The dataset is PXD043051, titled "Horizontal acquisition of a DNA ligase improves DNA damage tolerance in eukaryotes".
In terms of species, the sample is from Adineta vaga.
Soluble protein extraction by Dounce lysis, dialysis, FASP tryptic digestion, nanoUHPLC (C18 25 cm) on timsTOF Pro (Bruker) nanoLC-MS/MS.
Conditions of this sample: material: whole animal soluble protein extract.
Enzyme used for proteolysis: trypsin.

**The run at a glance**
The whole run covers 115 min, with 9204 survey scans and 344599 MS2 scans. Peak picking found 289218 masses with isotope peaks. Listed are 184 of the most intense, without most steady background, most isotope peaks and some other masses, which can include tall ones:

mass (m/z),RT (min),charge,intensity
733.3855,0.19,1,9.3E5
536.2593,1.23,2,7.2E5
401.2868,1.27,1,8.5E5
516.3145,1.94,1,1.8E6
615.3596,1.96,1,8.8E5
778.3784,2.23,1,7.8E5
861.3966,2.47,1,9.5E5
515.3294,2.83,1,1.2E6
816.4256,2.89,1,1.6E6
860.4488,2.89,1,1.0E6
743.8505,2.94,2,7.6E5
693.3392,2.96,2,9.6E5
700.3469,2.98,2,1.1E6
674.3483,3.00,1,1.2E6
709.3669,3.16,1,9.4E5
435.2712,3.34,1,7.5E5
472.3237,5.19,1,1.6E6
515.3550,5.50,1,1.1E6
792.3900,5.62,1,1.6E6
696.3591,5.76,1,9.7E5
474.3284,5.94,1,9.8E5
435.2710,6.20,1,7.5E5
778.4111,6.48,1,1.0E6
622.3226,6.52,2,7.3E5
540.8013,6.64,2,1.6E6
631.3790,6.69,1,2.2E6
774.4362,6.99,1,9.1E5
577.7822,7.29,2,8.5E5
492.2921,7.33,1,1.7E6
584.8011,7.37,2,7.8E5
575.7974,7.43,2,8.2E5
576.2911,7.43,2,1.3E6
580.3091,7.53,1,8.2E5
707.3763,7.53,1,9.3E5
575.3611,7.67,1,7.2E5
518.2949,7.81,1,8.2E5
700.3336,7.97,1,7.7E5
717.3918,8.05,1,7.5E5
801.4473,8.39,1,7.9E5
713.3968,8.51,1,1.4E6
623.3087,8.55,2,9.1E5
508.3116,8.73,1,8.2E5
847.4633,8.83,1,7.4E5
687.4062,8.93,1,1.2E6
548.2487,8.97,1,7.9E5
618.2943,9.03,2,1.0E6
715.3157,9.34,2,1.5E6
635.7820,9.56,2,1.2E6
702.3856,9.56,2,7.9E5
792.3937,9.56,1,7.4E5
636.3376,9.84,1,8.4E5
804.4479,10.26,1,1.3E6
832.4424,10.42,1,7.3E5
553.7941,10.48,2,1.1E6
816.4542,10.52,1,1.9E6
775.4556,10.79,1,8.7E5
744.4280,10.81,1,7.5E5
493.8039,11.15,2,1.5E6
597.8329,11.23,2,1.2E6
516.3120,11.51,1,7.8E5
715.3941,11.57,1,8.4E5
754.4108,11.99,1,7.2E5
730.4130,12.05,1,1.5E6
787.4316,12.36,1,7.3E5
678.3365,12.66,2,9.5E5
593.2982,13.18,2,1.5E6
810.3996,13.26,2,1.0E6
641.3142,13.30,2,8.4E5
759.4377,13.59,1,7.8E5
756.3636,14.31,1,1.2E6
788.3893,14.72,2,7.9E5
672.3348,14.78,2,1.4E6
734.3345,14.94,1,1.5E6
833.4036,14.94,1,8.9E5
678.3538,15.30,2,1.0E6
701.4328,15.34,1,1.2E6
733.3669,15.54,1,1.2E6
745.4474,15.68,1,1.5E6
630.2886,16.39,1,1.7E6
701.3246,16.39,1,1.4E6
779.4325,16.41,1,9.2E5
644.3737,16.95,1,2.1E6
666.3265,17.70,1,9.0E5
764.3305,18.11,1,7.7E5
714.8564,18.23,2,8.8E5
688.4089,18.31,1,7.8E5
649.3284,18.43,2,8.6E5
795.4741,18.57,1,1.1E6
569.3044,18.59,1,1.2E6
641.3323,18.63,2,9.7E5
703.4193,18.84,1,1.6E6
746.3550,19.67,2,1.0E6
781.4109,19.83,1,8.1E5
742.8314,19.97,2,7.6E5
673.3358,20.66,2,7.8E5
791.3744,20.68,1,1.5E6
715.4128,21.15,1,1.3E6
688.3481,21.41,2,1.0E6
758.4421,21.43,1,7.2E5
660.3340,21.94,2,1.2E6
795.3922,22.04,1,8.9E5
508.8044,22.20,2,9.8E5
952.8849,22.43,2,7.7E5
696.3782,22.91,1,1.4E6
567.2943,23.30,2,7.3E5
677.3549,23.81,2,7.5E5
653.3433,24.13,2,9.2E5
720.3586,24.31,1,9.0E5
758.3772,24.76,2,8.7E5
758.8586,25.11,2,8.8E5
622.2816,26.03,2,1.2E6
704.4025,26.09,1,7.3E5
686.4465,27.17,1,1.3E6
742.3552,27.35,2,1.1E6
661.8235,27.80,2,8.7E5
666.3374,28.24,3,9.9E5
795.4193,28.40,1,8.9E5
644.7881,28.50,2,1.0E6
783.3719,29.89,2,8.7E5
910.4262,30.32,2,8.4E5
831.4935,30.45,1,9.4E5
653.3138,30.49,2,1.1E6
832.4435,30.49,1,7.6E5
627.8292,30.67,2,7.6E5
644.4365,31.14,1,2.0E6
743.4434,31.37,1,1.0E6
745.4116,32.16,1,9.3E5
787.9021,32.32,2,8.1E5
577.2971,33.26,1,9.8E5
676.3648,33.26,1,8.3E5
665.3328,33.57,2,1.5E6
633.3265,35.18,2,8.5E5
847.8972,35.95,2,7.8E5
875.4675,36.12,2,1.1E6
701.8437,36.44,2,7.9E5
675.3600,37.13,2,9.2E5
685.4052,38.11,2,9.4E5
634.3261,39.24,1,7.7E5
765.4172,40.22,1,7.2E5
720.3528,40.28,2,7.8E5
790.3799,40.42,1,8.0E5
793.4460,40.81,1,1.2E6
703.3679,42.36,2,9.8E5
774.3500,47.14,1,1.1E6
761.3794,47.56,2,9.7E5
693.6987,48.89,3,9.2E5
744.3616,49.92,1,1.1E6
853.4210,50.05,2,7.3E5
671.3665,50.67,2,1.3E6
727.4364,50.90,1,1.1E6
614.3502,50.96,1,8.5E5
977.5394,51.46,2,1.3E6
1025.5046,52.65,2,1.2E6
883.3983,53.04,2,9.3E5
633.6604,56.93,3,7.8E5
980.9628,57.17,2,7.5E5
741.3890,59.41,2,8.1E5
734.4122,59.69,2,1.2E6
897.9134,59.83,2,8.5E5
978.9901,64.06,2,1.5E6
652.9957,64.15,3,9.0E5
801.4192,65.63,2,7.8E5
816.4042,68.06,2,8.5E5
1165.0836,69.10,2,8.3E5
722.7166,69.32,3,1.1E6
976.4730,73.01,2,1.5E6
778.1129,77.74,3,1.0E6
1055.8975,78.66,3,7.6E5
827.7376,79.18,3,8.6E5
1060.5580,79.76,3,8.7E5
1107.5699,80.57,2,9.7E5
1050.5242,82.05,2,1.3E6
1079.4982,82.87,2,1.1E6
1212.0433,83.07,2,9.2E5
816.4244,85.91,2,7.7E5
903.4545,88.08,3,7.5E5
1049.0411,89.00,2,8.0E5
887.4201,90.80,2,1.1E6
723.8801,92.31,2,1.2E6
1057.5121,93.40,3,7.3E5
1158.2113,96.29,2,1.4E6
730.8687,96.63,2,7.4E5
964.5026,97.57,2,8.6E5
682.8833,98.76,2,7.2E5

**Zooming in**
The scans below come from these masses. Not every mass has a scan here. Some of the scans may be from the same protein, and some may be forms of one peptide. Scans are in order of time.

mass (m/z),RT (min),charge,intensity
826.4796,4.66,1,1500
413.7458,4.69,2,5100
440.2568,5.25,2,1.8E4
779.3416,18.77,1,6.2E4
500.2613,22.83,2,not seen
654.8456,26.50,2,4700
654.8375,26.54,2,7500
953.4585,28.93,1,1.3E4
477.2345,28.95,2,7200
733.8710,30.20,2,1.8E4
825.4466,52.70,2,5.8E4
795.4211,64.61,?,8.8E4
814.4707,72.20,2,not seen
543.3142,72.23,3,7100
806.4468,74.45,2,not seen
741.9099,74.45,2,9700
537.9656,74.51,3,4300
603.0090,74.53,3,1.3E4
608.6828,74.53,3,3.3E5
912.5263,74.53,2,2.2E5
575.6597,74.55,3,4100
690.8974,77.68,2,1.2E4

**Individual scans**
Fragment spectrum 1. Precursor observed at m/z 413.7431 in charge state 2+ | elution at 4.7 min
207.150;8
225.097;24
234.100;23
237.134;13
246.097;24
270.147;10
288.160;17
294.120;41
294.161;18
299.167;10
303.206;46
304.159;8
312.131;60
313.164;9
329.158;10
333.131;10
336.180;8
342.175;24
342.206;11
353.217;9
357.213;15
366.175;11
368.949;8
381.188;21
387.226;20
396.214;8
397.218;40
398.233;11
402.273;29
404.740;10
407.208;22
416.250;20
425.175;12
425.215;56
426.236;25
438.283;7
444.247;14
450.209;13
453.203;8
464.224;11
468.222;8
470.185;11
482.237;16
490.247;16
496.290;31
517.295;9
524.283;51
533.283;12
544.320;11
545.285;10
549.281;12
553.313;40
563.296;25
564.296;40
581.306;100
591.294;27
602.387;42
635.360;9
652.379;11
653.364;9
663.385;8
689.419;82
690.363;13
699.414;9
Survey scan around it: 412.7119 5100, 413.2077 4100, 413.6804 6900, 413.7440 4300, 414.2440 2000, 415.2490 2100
Fragment assignments:
ion	m/z
y3 +GVK	303.206
y4 +V	402.273
y6 +SI	602.387
y7 +S	689.419
b2 +HS	225.097
b3 +S	312.131
b4 +I	425.215
b5 +V	524.283
b6 +G	581.306
b3-H2O	294.120
b4-H2O	407.208
b6-H2O	563.296
a4	397.218
a5	496.290
a6	553.313
prec-H2O++	404.740
internal-SIVG	357.213
internal-SSIV	387.226
Candidate sequences:
1) HSSIVGVK 0.99
From: Phosphoglycerate kinase (XAT740_LOCUS7479, A0A813YW28, Adineta ricciae)

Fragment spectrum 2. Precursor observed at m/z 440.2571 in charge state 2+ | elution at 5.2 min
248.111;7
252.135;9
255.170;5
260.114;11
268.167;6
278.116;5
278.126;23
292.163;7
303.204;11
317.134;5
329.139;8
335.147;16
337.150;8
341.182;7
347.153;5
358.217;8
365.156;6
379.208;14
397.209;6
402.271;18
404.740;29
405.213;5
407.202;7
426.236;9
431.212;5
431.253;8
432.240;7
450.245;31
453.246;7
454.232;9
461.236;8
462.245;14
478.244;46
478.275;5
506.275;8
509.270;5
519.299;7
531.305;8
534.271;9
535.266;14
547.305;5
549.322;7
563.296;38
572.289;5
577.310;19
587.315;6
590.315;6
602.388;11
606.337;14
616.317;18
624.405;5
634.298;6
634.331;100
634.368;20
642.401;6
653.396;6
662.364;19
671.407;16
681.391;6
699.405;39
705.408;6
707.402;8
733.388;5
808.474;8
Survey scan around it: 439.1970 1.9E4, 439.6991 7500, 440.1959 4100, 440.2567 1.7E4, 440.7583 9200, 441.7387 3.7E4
Relative to scan 1, this peptide measures about 53.03 Da heavier. Shared peaks include scan 1's y3, y4 and y6. Moved by the same mass: scan 1's b2 to 278.126 (b3 here), b3 to 365.156 (b4 here), b4 to 478.244 (b5 here), b5 to 577.310 (b6 here), b6 to 634.331 (b7 here).
Fragment assignments:
ion	m/z
y3 +GVK	303.204
y4 +V	402.271
y6 +SI	602.388
y7 +S(-h2o)	671.407
y8 +H	808.474
y8++	404.740
b3 +AHS(-h2o)	278.126
b4 +S	365.156
b5 +I	478.244
b6 +V	577.310
b7 +G	634.331
b8 +V	733.388
y7-H2O	653.396
b3-H2O	260.114
b4-H2O	347.153
b7-H2O	616.317
a5	450.245
a7	606.337
a8	705.408
prec-H2O++	431.253
internal-HS(-h2o)SI	407.202
Candidate sequences:
1) AHS(-h2o)SIVGVK 0.90
From: Phosphoglycerate kinase (XAT740_LOCUS7479, A0A813YW28, Adineta ricciae)

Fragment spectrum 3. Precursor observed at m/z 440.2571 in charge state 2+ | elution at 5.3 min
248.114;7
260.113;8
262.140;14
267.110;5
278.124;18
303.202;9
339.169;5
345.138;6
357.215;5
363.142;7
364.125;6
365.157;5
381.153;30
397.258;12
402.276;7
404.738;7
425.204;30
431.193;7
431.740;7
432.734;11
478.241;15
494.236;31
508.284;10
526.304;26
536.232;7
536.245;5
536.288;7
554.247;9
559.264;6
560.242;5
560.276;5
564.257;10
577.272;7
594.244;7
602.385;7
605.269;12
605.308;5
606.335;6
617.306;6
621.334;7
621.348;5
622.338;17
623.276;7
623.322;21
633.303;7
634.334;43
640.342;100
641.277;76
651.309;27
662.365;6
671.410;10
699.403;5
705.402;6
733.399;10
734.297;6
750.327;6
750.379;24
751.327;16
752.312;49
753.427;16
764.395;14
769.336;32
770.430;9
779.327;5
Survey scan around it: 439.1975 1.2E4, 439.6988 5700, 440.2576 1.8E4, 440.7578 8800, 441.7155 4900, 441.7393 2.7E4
The same precursor as scan 2 and at about the same time. Recurring here: scan 2's b5, b7, b8, y3, y4, y6, y7 and y8++.
Fragment assignments:
ion	m/z
y3 +GVK	303.202
y4 +V	402.276
y6 +SI	602.385
y7 +S(-h2o)	671.410
y8++ +H	404.738
b3 +AHS(-h2o)	278.124
b4 +S	365.157
b5 +I	478.241
b7 +VG	634.334
b8 +V	733.399
b3-H2O	260.113
a7	606.335
a8	705.402
prec-NH3++	431.740
Candidate sequences:
1) AHS(-h2o)SIVGVK 0.85
From: Phosphoglycerate kinase (XAT740_LOCUS7479, A0A813YW28, Adineta ricciae)

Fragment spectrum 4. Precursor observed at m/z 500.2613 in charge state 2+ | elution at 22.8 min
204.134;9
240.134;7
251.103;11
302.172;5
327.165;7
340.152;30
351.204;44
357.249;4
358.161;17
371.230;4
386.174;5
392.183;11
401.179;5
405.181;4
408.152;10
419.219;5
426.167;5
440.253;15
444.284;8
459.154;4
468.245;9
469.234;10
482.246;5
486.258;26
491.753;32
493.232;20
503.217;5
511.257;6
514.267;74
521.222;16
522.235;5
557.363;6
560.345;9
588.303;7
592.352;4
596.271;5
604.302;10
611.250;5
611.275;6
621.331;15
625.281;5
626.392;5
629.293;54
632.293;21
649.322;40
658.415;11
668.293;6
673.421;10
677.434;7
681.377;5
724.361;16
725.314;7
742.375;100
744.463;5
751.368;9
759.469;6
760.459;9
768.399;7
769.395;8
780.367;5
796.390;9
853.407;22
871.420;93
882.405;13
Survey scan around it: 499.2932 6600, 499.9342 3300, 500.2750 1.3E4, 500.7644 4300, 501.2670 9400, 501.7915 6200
Fragment assignments:
ion	m/z
y2 +GK	204.134
y3 +F	351.204
y4 +Y	514.267
y5 +D	629.293
y6 +L	742.375
y7 +E	871.420
b3 +KEL	371.230
b4 +D	486.258
b5 +Y	649.322
b6 +F	796.390
b7 +G	853.407
y6-H2O	724.361
b2-H2O	240.134
b4-H2O	468.245
b4-NH3	469.234
b5-NH3	632.293
a6	768.399
prec-NH3++	491.753
internal-ELD-H2O	340.152
internal-ELD	358.161
internal-LDY	392.183
internal-DYF	426.167
internal-ELDY	521.222
Candidate sequences:
1) KELDYFGK 0.99
From: Phosphoglycerate kinase (XAT740_LOCUS7479, A0A813YW28, Adineta ricciae)

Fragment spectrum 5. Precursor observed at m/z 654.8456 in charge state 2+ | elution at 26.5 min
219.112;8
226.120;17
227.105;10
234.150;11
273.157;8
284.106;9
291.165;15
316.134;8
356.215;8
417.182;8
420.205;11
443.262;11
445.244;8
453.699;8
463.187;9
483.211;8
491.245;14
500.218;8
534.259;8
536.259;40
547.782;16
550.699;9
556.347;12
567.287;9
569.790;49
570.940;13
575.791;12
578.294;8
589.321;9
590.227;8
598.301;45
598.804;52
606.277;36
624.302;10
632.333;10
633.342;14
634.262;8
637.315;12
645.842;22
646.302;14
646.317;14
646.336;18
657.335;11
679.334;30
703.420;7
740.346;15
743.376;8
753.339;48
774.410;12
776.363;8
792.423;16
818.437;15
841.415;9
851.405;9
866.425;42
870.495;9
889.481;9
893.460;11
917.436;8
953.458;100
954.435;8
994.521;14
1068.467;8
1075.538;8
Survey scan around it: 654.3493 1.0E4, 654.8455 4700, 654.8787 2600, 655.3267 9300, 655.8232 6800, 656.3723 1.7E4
Fragment assignments:
ion	m/z
y3 +GSK	291.165
y4 +E	420.205
y5 +A	491.245
y6 +D	606.277
y7 +F	753.339
y8 +L	866.425
y9 +S	953.458
y10++ +K(cam)	569.790
y11++ +G	598.301
b4	443.262
b5 +L	556.347
b6 +F	703.420
b7 +D	818.437
b8 +A	889.481
b8++	445.244
b10 +EG	1075.538
y3-H2O	273.157
prec-H2O++	645.842
prec-NH3++	646.336
y11++ M+1	598.804
Candidate sequences:
1) IGK(cam)SLFDAEGSK 0.75
From: Phosphoglycerate kinase (XAT740_LOCUS7479, A0A813YW28, Adineta ricciae), if the peptide is right

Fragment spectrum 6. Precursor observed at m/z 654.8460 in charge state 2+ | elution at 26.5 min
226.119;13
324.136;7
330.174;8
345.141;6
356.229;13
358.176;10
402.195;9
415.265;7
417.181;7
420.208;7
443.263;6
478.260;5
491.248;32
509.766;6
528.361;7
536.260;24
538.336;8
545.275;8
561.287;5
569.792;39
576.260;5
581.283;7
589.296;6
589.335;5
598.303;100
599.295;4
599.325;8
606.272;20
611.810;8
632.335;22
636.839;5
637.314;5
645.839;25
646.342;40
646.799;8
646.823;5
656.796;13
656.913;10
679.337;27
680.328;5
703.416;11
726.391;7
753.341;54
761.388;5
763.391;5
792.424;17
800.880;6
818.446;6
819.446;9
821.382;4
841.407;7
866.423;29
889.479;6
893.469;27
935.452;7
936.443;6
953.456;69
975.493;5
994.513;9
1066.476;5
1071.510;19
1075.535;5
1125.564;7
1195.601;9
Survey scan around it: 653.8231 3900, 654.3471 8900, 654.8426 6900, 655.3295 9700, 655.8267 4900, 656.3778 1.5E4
Fragment assignments: none made
Candidate sequences: no peptide assigned

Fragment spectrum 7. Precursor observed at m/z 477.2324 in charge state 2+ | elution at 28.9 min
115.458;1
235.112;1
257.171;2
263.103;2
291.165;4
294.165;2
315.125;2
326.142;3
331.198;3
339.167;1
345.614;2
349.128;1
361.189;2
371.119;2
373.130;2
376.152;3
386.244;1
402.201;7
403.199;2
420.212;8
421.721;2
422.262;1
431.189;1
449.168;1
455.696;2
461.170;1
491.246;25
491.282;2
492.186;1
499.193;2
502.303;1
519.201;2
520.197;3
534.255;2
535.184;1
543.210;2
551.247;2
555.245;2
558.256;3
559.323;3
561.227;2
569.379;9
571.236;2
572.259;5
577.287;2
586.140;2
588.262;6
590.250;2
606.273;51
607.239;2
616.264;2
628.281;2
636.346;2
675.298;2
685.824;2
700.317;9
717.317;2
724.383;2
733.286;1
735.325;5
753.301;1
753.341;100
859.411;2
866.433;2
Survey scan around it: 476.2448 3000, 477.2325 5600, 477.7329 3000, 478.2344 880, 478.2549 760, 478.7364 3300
Fragment assignments:
ion	m/z
y3 +GSK	291.165
y4 +E	420.212
y5 +A	491.246
y6 +D	606.273
y7 +F	753.341
y8 +L	866.433
b5	534.255
y4-H2O	402.201
y6-H2O	588.262
y7-H2O	735.325
internal-FD	263.103
Candidate sequences:
1) SLFDAEGSK 0.99
From: Phosphoglycerate kinase (XAT740_LOCUS7479, A0A813YW28, Adineta ricciae)

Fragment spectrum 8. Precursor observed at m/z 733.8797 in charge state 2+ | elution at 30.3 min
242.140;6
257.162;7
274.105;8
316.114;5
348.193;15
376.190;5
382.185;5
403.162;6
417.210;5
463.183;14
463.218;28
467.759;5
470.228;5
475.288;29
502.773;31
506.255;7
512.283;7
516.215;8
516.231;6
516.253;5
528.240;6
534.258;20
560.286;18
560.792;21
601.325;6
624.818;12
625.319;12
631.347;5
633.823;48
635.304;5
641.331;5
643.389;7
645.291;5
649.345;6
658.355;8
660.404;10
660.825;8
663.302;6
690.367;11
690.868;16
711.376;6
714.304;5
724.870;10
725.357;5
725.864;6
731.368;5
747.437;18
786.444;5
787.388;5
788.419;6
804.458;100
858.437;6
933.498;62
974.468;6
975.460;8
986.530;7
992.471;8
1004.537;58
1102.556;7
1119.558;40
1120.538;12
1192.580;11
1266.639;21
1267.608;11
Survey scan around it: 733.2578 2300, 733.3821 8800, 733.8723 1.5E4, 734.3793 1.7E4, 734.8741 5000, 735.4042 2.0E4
Relative to scan 7, the neutral mass is about 513.29 Da heavier. The peaks in common include scan 7's b5. Moved by the same mass: scan 7's y3 to 804.458 (y7 here), y4 to 933.498 (y8 here), y5 to 1004.537 (y9 here), y6 to 1119.558 (y10 here), y7 to 1266.639 (y11 here).
Fragment assignments:
ion	m/z
y4	475.288
y5 +K(cam)	660.404
y6 +S	747.437
y7 +G	804.458
y8 +E	933.498
y9 +A	1004.537
y9++	502.773
y10 +D	1119.558
y10++	560.286
y11 +F	1266.639
y11++	633.823
y12++ +L	690.367
b3 +SLF	348.193
b4 +D	463.218
b5 +A	534.258
b6 +E	663.302
b9 +GSK(cam)	992.471
b11 +SI	1192.580
b12++ +Q	660.825
y2-H2O	257.162
y7-H2O	786.444
y9-H2O	986.530
y11-H2O++	624.818
b6-H2O	645.291
b9-H2O	974.468
a6	635.304
prec-H2O++	724.870
internal-EGS	274.105
internal-DAE	316.114
internal-LFD	376.190
internal-GSK(cam)S	417.210
internal-FDAE	463.183
y10++ M+1	560.792
y11-H2O++ M+1	625.319
y12++ M+1	690.868
Candidate sequences:
1) SLFDAEGSK(cam)SIQK 0.90
From: Phosphoglycerate kinase (XAT740_LOCUS7479, A0A813YW28, Adineta ricciae)

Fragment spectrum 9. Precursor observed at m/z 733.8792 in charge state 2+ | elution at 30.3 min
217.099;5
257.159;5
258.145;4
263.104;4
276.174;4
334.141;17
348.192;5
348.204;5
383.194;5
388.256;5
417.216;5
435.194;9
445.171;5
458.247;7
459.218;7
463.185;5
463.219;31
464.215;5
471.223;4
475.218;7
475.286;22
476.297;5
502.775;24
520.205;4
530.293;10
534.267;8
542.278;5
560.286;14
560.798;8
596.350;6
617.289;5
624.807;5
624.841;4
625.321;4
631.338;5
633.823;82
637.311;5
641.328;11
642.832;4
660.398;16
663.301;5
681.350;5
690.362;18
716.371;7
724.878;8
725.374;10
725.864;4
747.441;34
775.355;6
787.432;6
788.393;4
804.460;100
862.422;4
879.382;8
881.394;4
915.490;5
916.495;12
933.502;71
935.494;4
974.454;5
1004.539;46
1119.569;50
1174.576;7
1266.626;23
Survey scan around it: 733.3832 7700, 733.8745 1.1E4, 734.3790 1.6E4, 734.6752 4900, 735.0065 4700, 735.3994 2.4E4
Same precursor as scan 8 and at about the same time. Shared peaks include scan 8's y8, y9, y9++, y10, y10++, y11, y11++ and y12++.
Fragment assignments:
ion	m/z
y3 +IQK	388.256
y4 +S	475.286
y5 +K(cam)	660.398
y6 +S	747.441
y7 +G	804.460
y8 +E	933.502
y9 +A	1004.539
y9++	502.775
y10 +D	1119.569
y10++	560.286
y11 +F	1266.626
y11++	633.823
y12++ +L	690.362
b3 +SLF	348.192
b4 +D	463.219
b6 +AE	663.301
y2-H2O	257.159
y2-NH3	258.145
y7-NH3	787.432
y8-H2O	915.490
y8-H2O++	458.247
y11-H2O++	624.807
y12-H2O++	681.350
b9-H2O	974.454
b11-H2O	1174.576
prec-H2O++	724.878
prec-NH3++	725.374
internal-FD	263.104
internal-FDA	334.141
internal-EGSK(cam)	459.218
internal-FDAE	463.185
Candidate sequences:
1) SLFDAEGSK(cam)SIQK 0.90
From: Phosphoglycerate kinase (XAT740_LOCUS7479, A0A813YW28, Adineta ricciae)

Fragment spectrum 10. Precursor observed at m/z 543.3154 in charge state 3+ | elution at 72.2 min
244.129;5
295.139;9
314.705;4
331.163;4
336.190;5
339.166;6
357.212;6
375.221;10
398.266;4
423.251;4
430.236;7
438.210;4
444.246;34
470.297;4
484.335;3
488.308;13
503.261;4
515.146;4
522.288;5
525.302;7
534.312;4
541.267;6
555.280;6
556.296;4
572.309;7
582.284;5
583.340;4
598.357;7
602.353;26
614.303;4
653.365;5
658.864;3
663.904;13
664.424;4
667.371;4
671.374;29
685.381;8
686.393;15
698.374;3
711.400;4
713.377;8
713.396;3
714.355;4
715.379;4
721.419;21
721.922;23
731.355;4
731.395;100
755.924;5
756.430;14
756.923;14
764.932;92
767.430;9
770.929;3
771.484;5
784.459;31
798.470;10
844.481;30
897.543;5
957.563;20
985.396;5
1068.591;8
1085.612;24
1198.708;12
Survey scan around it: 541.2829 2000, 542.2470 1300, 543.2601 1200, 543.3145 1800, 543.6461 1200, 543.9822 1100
Fragment assignments:
ion	m/z
y3 +LDK	375.221
y4 +L	488.308
y5 +N	602.353
y6 +E	731.395
y7 +I	844.481
y8 +L	957.563
y10 +IQ	1198.708
y11++ +K	663.904
y12++ +D	721.419
y13++ +S	764.932
b4	430.236
b6 +IQ	671.374
b6++	336.190
b7 +L	784.459
b8 +I	897.543
y2-H2O	244.129
y3-H2O	357.212
y4-H2O	470.297
y9-NH3	1068.591
y9-H2O++	534.312
y13-H2O++	755.924
b5-H2O	525.302
b6-H2O	653.365
b7-NH3	767.430
internal-SDK	331.163
internal-SDKI	444.246
y12++ M+1	721.922
Candidate sequences:
1) VSDKIQLIENLLDK 0.99
From: Phosphoglycerate kinase (XAT740_LOCUS7479, A0A813YW28, Adineta ricciae)

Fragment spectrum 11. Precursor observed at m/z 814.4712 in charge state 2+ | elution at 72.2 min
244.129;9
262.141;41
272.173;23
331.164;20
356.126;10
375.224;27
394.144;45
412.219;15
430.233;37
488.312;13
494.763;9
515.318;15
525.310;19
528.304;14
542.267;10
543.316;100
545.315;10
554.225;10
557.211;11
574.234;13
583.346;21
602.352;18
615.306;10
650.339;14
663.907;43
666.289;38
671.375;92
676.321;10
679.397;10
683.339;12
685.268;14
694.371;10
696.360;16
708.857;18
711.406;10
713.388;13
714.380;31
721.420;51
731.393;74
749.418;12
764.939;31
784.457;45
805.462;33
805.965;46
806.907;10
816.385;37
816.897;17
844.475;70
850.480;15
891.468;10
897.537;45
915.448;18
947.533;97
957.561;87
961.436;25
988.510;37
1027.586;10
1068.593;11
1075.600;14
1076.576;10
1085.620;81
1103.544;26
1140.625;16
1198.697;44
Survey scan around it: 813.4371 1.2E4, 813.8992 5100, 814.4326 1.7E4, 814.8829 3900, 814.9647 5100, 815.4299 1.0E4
The same neutral mass as scan 10, at another charge and at about the same time. Shared peaks include scan 10's y5, y6, y7, y8, y10, y11++, y12++ and y13++.
Fragment assignments:
ion	m/z
y2 +DK	262.141
y3 +L	375.224
y4 +L	488.312
y5 +N	602.352
y6 +E	731.393
y7 +I	844.475
y8 +L	957.561
y9 +Q	1085.620
y10 +I	1198.697
y11++ +K	663.907
y12++ +D	721.420
y13++ +S	764.939
b4	430.233
b5 +I	543.316
b6 +Q	671.375
b7 +L	784.457
b8 +I	897.537
b10 +EN	1140.625
y2-H2O	244.129
y6-H2O	713.388
y6-NH3	714.380
y9-NH3	1068.593
b4-H2O	412.219
b5-H2O	525.310
a5	515.318
prec-H2O++	805.462
prec-NH3++	805.965
internal-SDK	331.164
Candidate sequences:
1) VSDKIQLIENLLDK 0.99
From: Phosphoglycerate kinase (XAT740_LOCUS7479, A0A813YW28, Adineta ricciae)

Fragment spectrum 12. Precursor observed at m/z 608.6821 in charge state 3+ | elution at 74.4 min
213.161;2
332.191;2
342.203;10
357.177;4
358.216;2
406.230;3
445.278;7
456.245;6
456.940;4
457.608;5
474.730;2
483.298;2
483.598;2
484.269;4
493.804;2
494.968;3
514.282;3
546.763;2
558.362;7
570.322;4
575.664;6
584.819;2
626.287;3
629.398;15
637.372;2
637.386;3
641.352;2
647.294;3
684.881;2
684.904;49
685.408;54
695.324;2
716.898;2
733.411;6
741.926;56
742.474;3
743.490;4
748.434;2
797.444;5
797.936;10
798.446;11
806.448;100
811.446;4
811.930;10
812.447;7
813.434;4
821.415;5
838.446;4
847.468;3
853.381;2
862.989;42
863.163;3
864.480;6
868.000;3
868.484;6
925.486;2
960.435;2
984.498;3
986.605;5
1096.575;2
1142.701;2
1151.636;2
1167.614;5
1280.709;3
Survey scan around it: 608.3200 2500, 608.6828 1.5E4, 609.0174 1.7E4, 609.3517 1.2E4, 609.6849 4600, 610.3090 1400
Fragment assignments:
ion	m/z
y4	332.191
y5 +L	445.278
y6 +I	558.362
y7 +A	629.398
y10 +PFL	986.605
y10++	493.804
y11 +R	1142.701
y13++ +PE	684.904
y14++ +N	741.926
y15++ +E	806.448
y16++ +L	862.989
y16+++	575.664
b2 +VL	213.161
b3 +E	342.203
b4 +N	456.245
b7 +PER	838.446
y14-NH3++	733.411
y15-H2O++	797.444
y15-NH3++	797.936
b7-NH3	821.415
internal-LEN	357.177
internal-PFL	358.216
y13++ M+1	685.408
Candidate sequences:
1) VLENPERPFLAILGGAK 0.99
From: Phosphoglycerate kinase (XAT740_LOCUS7479, A0A813YW28, Adineta ricciae)

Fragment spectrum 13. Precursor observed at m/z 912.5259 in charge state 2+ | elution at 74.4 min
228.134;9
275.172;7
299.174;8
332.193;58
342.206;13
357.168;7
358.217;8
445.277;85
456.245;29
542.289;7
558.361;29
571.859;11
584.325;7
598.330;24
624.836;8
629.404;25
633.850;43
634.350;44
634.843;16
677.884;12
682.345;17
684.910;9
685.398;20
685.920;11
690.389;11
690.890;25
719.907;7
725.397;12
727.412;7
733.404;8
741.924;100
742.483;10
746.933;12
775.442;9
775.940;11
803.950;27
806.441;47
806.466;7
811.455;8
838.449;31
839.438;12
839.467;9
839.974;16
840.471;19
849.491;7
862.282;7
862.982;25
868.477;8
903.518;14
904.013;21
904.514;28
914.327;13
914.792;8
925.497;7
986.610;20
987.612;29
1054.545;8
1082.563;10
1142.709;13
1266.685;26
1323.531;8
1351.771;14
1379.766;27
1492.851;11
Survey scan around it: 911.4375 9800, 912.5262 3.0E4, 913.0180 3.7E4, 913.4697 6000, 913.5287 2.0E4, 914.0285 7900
Same neutral mass as scan 12, at another charge and at about the same time. Shared peaks include scan 12's y6, y7, y10, y11, y13++, y14++, y15++ and y16++.
Fragment assignments:
ion	m/z
y3 +GAK	275.172
y4 +G	332.193
y5 +L	445.277
y6 +I	558.361
y7 +A	629.404
y8 +L	742.483
y10 +PF	986.610
y11 +R	1142.709
y11++	571.859
y13++ +PE	684.910
y14++ +N	741.924
y15++ +E	806.441
y16++ +L	862.982
b3 +VLE	342.206
b4 +N	456.245
b6 +PE	682.345
b7 +R	838.449
b9 +PF	1082.563
b10++ +L	598.330
b11 +A	1266.685
b11++	633.850
b12 +I	1379.766
b12++	690.389
b13 +L	1492.851
b13++	746.933
b14++ +G	775.442
b15++ +G	803.950
b16++ +A	839.467
y13-NH3	1351.771
y14-NH3++	733.404
b11-H2O++	624.836
prec-H2O++	903.518
prec-NH3++	904.013
internal-LGG	228.134
internal-LGGA	299.174
b11++ M+1	634.350
b14++ M+1	775.940
b16++ M+1	839.974
b16++ M+2	840.471
prec-NH3++ M+1	904.514
Candidate sequences:
1) VLENPERPFLAILGGAK 0.99
From: Phosphoglycerate kinase (XAT740_LOCUS7479, A0A813YW28, Adineta ricciae)

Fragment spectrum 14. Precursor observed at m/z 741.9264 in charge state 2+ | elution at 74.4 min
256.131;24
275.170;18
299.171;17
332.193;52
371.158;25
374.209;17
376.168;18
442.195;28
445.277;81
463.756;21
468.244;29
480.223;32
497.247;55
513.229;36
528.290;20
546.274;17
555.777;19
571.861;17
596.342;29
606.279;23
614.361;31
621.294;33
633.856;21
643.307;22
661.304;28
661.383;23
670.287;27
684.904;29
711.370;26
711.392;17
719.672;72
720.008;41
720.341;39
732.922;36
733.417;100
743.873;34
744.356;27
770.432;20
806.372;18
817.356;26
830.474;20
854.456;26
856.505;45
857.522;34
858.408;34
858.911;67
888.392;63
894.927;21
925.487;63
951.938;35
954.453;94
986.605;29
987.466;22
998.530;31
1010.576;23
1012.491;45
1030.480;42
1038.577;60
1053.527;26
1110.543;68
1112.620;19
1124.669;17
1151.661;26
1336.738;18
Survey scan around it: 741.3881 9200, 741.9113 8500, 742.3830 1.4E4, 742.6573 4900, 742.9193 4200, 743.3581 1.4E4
Against scan 12, the neutral mass is about 341.19 Da lighter. Recurring here: scan 12's y4, y5, y10 and y13++. Moved by the same mass: that scan's b7 to 497.247 (b4 here).
Fragment assignments:
ion	m/z
y3 +GAK	275.170
y4 +G	332.193
y5 +L	445.277
y10	986.605
y11++ +R	571.861
y13++ +PE	684.904
b4	497.247
b7 +PFL	854.456
b8 +A	925.487
b9 +I	1038.577
b10 +L	1151.661
b13 +GGA	1336.738
b4-NH3	480.223
a9	1010.576
prec-H2O++	732.922
prec-NH3++	733.417
internal-LGGA	299.171
Candidate sequences:
1) NPERPFLAILGGAK 0.99
From: Phosphoglycerate kinase (XAT740_LOCUS7479, A0A813YW28, Adineta ricciae)

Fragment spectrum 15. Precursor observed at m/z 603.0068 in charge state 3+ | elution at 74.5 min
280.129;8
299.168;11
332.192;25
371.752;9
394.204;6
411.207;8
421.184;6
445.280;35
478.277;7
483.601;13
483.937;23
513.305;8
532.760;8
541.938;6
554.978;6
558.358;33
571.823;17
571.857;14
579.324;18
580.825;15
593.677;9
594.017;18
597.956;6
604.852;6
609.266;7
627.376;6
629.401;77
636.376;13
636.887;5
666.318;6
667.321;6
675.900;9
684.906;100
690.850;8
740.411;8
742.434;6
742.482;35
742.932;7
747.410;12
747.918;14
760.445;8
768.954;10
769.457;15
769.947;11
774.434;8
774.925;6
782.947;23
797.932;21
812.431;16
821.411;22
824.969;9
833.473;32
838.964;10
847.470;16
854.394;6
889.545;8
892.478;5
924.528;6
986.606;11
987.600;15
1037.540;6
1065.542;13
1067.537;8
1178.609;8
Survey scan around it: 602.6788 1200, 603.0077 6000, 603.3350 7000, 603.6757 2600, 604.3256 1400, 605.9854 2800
Against scan 12, the neutral mass is about 17.03 Da lighter. Shared peaks include that scan's y4, y5, y6, y7, y10 and y13++. Moved by the same mass, divided by the ion's charge: that scan's b7 to 821.411, y15++ to 797.932.
Fragment assignments:
ion	m/z
y4	332.192
y5 +L	445.280
y6 +I	558.358
y7 +A	629.401
y8 +L	742.482
y9 +F	889.545
y10 +P	986.606
y11++ +R	571.857
y12++ +E	636.376
y13++ +P	684.906
y15++ +EN(-nh3)	797.932
b7	821.411
b7++	411.207
b9 +PF	1065.542
b10 +L	1178.609
y12-H2O++	627.376
y13-H2O++	675.900
a9	1037.540
internal-PERPFL	740.411
Candidate sequences:
1) VLEN(-nh3)PERPFLAILGGAK 0.75
From: Phosphoglycerate kinase (XAT740_LOCUS7479, A0A813YW28, Adineta ricciae), if the peptide is right

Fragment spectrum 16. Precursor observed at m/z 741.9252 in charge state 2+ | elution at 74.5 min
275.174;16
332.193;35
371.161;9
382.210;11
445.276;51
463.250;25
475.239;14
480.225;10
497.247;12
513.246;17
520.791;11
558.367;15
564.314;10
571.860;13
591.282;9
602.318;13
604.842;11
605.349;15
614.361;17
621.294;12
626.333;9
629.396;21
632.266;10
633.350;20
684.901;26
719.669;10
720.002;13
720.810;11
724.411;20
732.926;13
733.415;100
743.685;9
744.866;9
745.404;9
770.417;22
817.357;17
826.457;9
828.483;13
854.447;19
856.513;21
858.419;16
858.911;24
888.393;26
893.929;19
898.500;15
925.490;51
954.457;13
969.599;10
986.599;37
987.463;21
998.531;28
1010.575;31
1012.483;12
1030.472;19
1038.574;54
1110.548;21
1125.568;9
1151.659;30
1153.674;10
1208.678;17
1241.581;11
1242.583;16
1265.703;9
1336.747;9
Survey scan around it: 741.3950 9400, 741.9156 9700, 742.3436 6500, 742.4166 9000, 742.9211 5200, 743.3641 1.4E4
Same precursor as scan 14 and at about the same time. Shared peaks include that scan's b10, b13, y3, y4, y5, y10, y11++ and y13++.
Fragment assignments:
ion	m/z
y3 +GAK	275.174
y4 +G	332.193
y5 +L	445.276
y6 +I	558.367
y7 +A	629.396
y10 +PFL	986.599
y11++ +R	571.860
y13++ +PE	684.901
b4	497.247
b7 +PFL	854.447
b8 +A	925.490
b8++	463.250
b9 +I	1038.574
b10 +L	1151.659
b11 +G	1208.678
b11++	604.842
b12 +G	1265.703
b12++	633.350
b13 +A	1336.747
b4-NH3	480.225
a7	826.457
a9	1010.575
prec-H2O++	732.926
prec-NH3++	733.415
b11++ M+1	605.349
Candidate sequences:
1) NPERPFLAILGGAK 0.99
From: Phosphoglycerate kinase (XAT740_LOCUS7479, A0A813YW28, Adineta ricciae)

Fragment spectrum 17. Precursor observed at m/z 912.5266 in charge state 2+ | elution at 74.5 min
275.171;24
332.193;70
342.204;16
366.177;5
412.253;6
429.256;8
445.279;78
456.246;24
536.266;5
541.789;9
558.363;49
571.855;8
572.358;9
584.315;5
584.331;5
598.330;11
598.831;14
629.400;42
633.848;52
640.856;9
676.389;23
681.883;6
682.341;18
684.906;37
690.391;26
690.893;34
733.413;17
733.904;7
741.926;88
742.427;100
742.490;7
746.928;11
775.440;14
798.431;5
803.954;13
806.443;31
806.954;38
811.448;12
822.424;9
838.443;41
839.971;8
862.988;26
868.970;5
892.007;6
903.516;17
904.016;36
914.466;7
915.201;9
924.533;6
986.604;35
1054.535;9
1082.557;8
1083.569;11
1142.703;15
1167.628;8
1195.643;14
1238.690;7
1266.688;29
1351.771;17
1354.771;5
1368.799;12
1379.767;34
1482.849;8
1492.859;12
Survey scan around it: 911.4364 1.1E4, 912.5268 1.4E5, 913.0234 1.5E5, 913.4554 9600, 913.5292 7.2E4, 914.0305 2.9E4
The same precursor as scan 13 and at about the same time. Recurring here: that scan's y8, y10, y11, y11++, y13++, y14++, y15++ and y16++.
Fragment assignments:
ion	m/z
y3 +GAK	275.171
y4 +G	332.193
y5 +L	445.279
y6 +I	558.363
y7 +A	629.400
y8 +L	742.490
y10 +PF	986.604
y11 +R	1142.703
y11++	571.855
y13 +PE	1368.799
y13++	684.906
y14 +N	1482.849
y14++	741.926
y15++ +E	806.443
y16++ +L	862.988
b3 +VLE	342.204
b4 +N	456.246
b6 +PE	682.341
b7 +R	838.443
b9 +PF	1082.557
b9++	541.789
b10 +L	1195.643
b10++	598.330
b11 +A	1266.688
b11++	633.848
b12 +I	1379.767
b12++	690.391
b13 +L	1492.859
b13++	746.928
b14++ +G	775.440
b15++ +G	803.954
y13-NH3	1351.771
y13-NH3++	676.389
y14-NH3++	733.413
b5-NH3	536.266
b12-NH3++	681.883
a11	1238.690
prec-H2O++	903.516
prec-NH3++	904.016
y11++ M+1	572.358
b10++ M+1	598.831
b12++ M+1	690.893
y14++ M+1	742.427
Candidate sequences:
1) VLENPERPFLAILGGAK 0.99
From: Phosphoglycerate kinase (XAT740_LOCUS7479, A0A813YW28, Adineta ricciae)

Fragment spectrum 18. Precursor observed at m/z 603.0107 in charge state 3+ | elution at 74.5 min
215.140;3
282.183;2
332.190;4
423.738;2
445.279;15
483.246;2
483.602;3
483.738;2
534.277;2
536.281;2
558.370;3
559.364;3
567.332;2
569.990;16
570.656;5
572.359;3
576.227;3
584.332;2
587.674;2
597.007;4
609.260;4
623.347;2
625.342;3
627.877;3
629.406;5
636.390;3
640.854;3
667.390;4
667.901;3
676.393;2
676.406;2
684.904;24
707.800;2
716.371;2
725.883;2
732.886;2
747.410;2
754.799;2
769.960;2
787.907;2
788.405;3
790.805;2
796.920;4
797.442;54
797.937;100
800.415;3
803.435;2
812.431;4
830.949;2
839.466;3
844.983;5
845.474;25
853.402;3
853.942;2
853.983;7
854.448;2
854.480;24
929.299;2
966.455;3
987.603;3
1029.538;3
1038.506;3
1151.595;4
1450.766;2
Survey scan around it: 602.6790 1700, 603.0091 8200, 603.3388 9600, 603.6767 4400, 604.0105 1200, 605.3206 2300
Compared with scan 12, this peptide measures about 17.01 Da lighter. The peaks in common include scan 12's y4, y5, y6, y7 and y13++. Moved by the same mass, divided by the ion's charge: that scan's y15++ to 797.937, y16++ to 854.480, y16+++ to 569.990.
Fragment assignments:
ion	m/z
y4	332.190
y5 +L	445.279
y6 +I	558.370
y7 +A	629.406
y12++	636.390
y13++ +P	684.904
y15++ +EN(-nh3)	797.937
y16++ +L	854.480
y16+++	569.990
b5	536.281
b11++	625.342
b16++	830.949
y12-NH3++	627.877
y13-NH3++	676.393
y16-H2O++	845.474
prec-H2O+++	597.007
Candidate sequences:
1) VLEN(-nh3)PERPFLAILGGAK 0.70
From: Phosphoglycerate kinase (XAT740_LOCUS7479, A0A813YW28, Adineta ricciae), if the peptide is right

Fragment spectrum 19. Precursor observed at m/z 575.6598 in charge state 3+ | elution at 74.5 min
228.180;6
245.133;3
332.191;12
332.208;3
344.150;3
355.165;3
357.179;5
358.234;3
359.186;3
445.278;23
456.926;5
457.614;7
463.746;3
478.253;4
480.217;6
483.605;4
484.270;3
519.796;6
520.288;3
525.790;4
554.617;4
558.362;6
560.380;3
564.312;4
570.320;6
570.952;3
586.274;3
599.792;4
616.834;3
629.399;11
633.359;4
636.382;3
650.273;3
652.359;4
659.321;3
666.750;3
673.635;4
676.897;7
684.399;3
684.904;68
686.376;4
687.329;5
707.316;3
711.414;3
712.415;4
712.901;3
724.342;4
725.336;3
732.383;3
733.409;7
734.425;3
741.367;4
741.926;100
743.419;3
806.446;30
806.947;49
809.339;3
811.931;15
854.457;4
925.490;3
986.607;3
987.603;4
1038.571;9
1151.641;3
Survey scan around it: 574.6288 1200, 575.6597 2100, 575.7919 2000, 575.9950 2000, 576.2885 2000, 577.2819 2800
Relative to scan 12, this peptide measures about 99.07 Da lighter. The two peak together, so the shorter may have broken off the longer in the ion source. Recurring here: scan 12's y4, y5, y6, y7, y10, y13++, y14++ and y15++. Shifted by that mass: that scan's b4 to 357.179 (b3 here).
Fragment assignments:
ion	m/z
y4	332.191
y5 +L	445.278
y6 +I	558.362
y7 +A	629.399
y10 +PFL	986.607
y12++ +ER	636.382
y13++ +P	684.904
y14++ +N	741.926
y15++ +E	806.446
b3 +LEN	357.179
y14-NH3++	733.409
y15++ M+1	806.947
y10 M+1	987.603
Candidate sequences:
1) LENPERPFLAILGGAK 0.99
From: Phosphoglycerate kinase (XAT740_LOCUS7479, A0A813YW28, Adineta ricciae)

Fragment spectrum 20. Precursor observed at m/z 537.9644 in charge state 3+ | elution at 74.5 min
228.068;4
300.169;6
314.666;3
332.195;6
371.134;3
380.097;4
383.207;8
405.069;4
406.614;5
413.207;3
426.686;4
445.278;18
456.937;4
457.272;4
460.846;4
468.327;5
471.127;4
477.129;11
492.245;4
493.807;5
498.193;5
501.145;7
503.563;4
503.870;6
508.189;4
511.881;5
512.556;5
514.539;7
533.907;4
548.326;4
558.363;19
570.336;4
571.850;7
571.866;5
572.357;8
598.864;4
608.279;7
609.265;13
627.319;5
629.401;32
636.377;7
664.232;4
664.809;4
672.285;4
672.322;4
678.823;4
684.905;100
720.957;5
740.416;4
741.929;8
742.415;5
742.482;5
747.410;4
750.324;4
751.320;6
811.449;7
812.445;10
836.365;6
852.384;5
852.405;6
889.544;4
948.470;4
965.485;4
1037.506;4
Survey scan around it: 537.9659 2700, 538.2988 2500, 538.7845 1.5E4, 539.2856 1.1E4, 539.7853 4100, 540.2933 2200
Relative to scan 19, the neutral mass is about 113.09 Da lighter. Recurring here: that scan's y4, y5, y6, y7, y12++, y13++ and y14++.
Fragment assignments:
ion	m/z
y4	332.195
y5 +L	445.278
y6 +I	558.363
y7 +A	629.401
y8 +L	742.482
y9 +F	889.544
y10++ +P	493.807
y11++ +R	571.850
y12++ +E	636.377
y13++ +P	684.905
y13+++	456.937
y14++ +N	741.929
b8++	492.245
b5-H2O	608.279
b5-NH3	609.265
b7-H2O	852.405
b8-H2O	965.485
b9-NH3	1037.506
internal-PER	383.207
y13+++ M+1	457.272
y11++ M+1	572.357
Candidate sequences:
1) ENPERPFLAILGGAK 0.99
From: Phosphoglycerate kinase (XAT740_LOCUS7479, A0A813YW28, Adineta ricciae)

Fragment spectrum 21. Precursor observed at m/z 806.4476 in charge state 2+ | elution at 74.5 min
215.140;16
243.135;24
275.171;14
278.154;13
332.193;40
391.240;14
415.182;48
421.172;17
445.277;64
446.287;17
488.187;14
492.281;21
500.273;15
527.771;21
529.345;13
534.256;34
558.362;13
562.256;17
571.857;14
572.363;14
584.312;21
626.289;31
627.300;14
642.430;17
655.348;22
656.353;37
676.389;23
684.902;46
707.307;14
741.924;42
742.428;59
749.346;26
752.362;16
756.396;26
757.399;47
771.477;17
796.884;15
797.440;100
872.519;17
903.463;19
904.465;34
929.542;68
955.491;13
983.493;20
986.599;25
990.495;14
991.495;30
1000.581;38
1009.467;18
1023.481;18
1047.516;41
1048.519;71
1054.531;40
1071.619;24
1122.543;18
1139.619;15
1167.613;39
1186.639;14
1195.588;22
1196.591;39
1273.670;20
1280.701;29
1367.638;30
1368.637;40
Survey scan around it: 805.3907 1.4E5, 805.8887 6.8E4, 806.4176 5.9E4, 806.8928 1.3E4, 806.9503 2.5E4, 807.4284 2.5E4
Same neutral mass as scan 20, in a different charge state and at about the same time. Recurring here: scan 20's y4, y5, y6, y11++, y13++ and y14++.
Fragment assignments:
ion	m/z
y3 +GAK	275.171
y4 +G	332.193
y5 +L	445.277
y6 +I	558.362
y10	986.599
y11++ +R	571.857
y13++ +PE	684.902
y14++ +N	741.924
b5	626.289
b8 +PFL	983.493
b9 +A	1054.531
b9++	527.771
b10 +I	1167.613
b10++	584.312
b11 +L	1280.701
y9-NH3	872.519
y13-NH3++	676.389
a10	1139.619
prec-H2O++	797.440
y11++ M+1	572.363
y14++ M+1	742.428
Candidate sequences:
1) ENPERPFLAILGGAK 0.99
From: Phosphoglycerate kinase (XAT740_LOCUS7479, A0A813YW28, Adineta ricciae)

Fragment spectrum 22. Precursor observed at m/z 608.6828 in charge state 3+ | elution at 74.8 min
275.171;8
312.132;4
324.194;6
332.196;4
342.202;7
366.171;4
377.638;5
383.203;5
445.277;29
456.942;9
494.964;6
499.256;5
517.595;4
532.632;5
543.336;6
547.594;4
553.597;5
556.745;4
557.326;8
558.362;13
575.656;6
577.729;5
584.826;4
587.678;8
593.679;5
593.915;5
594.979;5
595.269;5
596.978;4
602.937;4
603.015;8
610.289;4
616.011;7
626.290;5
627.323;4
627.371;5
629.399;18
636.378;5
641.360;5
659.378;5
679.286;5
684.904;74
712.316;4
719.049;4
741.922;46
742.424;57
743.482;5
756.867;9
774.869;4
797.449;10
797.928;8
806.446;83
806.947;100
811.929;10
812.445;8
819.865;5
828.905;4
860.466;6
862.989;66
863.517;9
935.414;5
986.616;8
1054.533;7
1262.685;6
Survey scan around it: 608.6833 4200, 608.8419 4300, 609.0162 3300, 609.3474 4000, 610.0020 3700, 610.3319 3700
Same precursor as scan 12 and at about the same time. Shared peaks include scan 12's y4, y5, y6, y7, y13++, y14++, y15++ and y16++.
Fragment assignments:
ion	m/z
y3 +GAK	275.171
y4 +G	332.196
y5 +L	445.277
y6 +I	558.362
y7 +A	629.399
y12++	636.378
y13++ +P	684.904
y14++ +N	741.922
y15++ +E	806.446
y16++ +L	862.989
b3 +VLE	342.202
y12-H2O++	627.371
y15-H2O++	797.449
y15-NH3++	797.928
b3-H2O	324.194
prec-NH3+++	603.015
internal-PER	383.203
internal-PERPF	627.323
y14++ M+1	742.424
y15++ M+1	806.947
Candidate sequences:
1) VLENPERPFLAILGGAK 0.99
From: Phosphoglycerate kinase (XAT740_LOCUS7479, A0A813YW28, Adineta ricciae)

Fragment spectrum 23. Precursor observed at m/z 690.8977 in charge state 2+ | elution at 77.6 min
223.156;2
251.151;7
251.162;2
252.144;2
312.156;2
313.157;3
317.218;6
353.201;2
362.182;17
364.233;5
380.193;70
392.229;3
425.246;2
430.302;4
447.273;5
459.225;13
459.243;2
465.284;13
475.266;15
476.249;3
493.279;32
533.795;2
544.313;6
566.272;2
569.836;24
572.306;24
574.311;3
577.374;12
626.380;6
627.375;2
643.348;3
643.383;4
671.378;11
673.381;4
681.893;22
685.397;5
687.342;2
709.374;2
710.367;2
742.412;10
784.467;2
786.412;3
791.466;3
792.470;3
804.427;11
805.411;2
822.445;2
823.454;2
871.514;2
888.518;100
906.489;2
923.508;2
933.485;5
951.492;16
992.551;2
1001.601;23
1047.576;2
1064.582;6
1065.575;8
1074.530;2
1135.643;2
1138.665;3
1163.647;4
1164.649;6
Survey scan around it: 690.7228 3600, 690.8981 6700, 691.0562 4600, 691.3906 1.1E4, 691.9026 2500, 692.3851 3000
Fragment assignments:
ion	m/z
y3 +VAK	317.218
y4 +I	430.302
y5 +F	577.374
y7 +VD	791.466
y8 +P	888.518
y9 +L	1001.601
y10 +H	1138.665
y10++	569.836
y11++ +I	626.380
b3 +EIH	380.193
b4 +L	493.279
b7 +PVD	804.427
b8 +F	951.492
b8++	476.249
b9 +I	1064.582
b10 +V	1163.647
b3-H2O	362.182
b4-H2O	475.266
b6-H2O	671.378
b7-H2O	786.412
b8-H2O	933.485
a4	465.284
prec-H2O++	681.893
internal-IH-CO	223.156
internal-IH	251.151
internal-PVD	312.156
internal-IHL	364.233
internal-HLPV	447.273
internal-PVDF	459.225
internal-PVDFI	572.306
Candidate sequences:
1) EIHLPVDFIVAK 0.99
From: Phosphoglycerate kinase (XAT740_LOCUS7479, A0A813YW28, Adineta ricciae)

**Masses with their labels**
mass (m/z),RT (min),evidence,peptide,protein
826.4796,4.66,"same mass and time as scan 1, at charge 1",HSSIVGVK,Phosphoglycerate kinase (A0A813YW28)
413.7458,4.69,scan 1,HSSIVGVK,Phosphoglycerate kinase (A0A813YW28)
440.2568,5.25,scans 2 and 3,AHS(-h2o)SIVGVK,Phosphoglycerate kinase (A0A813YW28)
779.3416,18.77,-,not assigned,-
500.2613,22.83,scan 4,KELDYFGK,Phosphoglycerate kinase (A0A813YW28)
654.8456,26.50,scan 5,IGK(cam)SLFDAEGSK (uncertain),"Phosphoglycerate kinase (A0A813YW28), if the peptide is right"
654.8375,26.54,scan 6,not assigned,-
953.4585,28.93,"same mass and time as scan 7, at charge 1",SLFDAEGSK,Phosphoglycerate kinase (A0A813YW28)
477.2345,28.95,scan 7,SLFDAEGSK,Phosphoglycerate kinase (A0A813YW28)
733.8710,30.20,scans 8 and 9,SLFDAEGSK(cam)SIQK,Phosphoglycerate kinase (A0A813YW28)
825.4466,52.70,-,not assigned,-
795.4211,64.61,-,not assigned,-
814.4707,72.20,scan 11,VSDKIQLIENLLDK,Phosphoglycerate kinase (A0A813YW28)
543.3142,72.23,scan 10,VSDKIQLIENLLDK,Phosphoglycerate kinase (A0A813YW28)
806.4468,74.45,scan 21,ENPERPFLAILGGAK,Phosphoglycerate kinase (A0A813YW28)
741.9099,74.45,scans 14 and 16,NPERPFLAILGGAK,Phosphoglycerate kinase (A0A813YW28)
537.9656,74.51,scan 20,ENPERPFLAILGGAK,Phosphoglycerate kinase (A0A813YW28)
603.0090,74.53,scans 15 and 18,VLEN(-nh3)PERPFLAILGGAK (uncertain),"Phosphoglycerate kinase (A0A813YW28), if the peptide is right"
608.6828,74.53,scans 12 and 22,VLENPERPFLAILGGAK,Phosphoglycerate kinase (A0A813YW28)
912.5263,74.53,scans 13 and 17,VLENPERPFLAILGGAK,Phosphoglycerate kinase (A0A813YW28)
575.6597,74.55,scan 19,LENPERPFLAILGGAK,Phosphoglycerate kinase (A0A813YW28)
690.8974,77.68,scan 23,EIHLPVDFIVAK,Phosphoglycerate kinase (A0A813YW28)

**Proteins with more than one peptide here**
- Scans 1, 2, 3, 4, 7, 8, 9, 10, 11, 12, 13, 14, 16, 17, 19, 20, 21, 22 and 23: 11 peptides of Phosphoglycerate kinase (XAT740_LOCUS7479, A0A813YW28, Adineta ricciae). These scans cover residues 180-188, 200-238, 264-276 and 287-298 of its 427 residues. Scans 5, 15 and 18 may belong here too.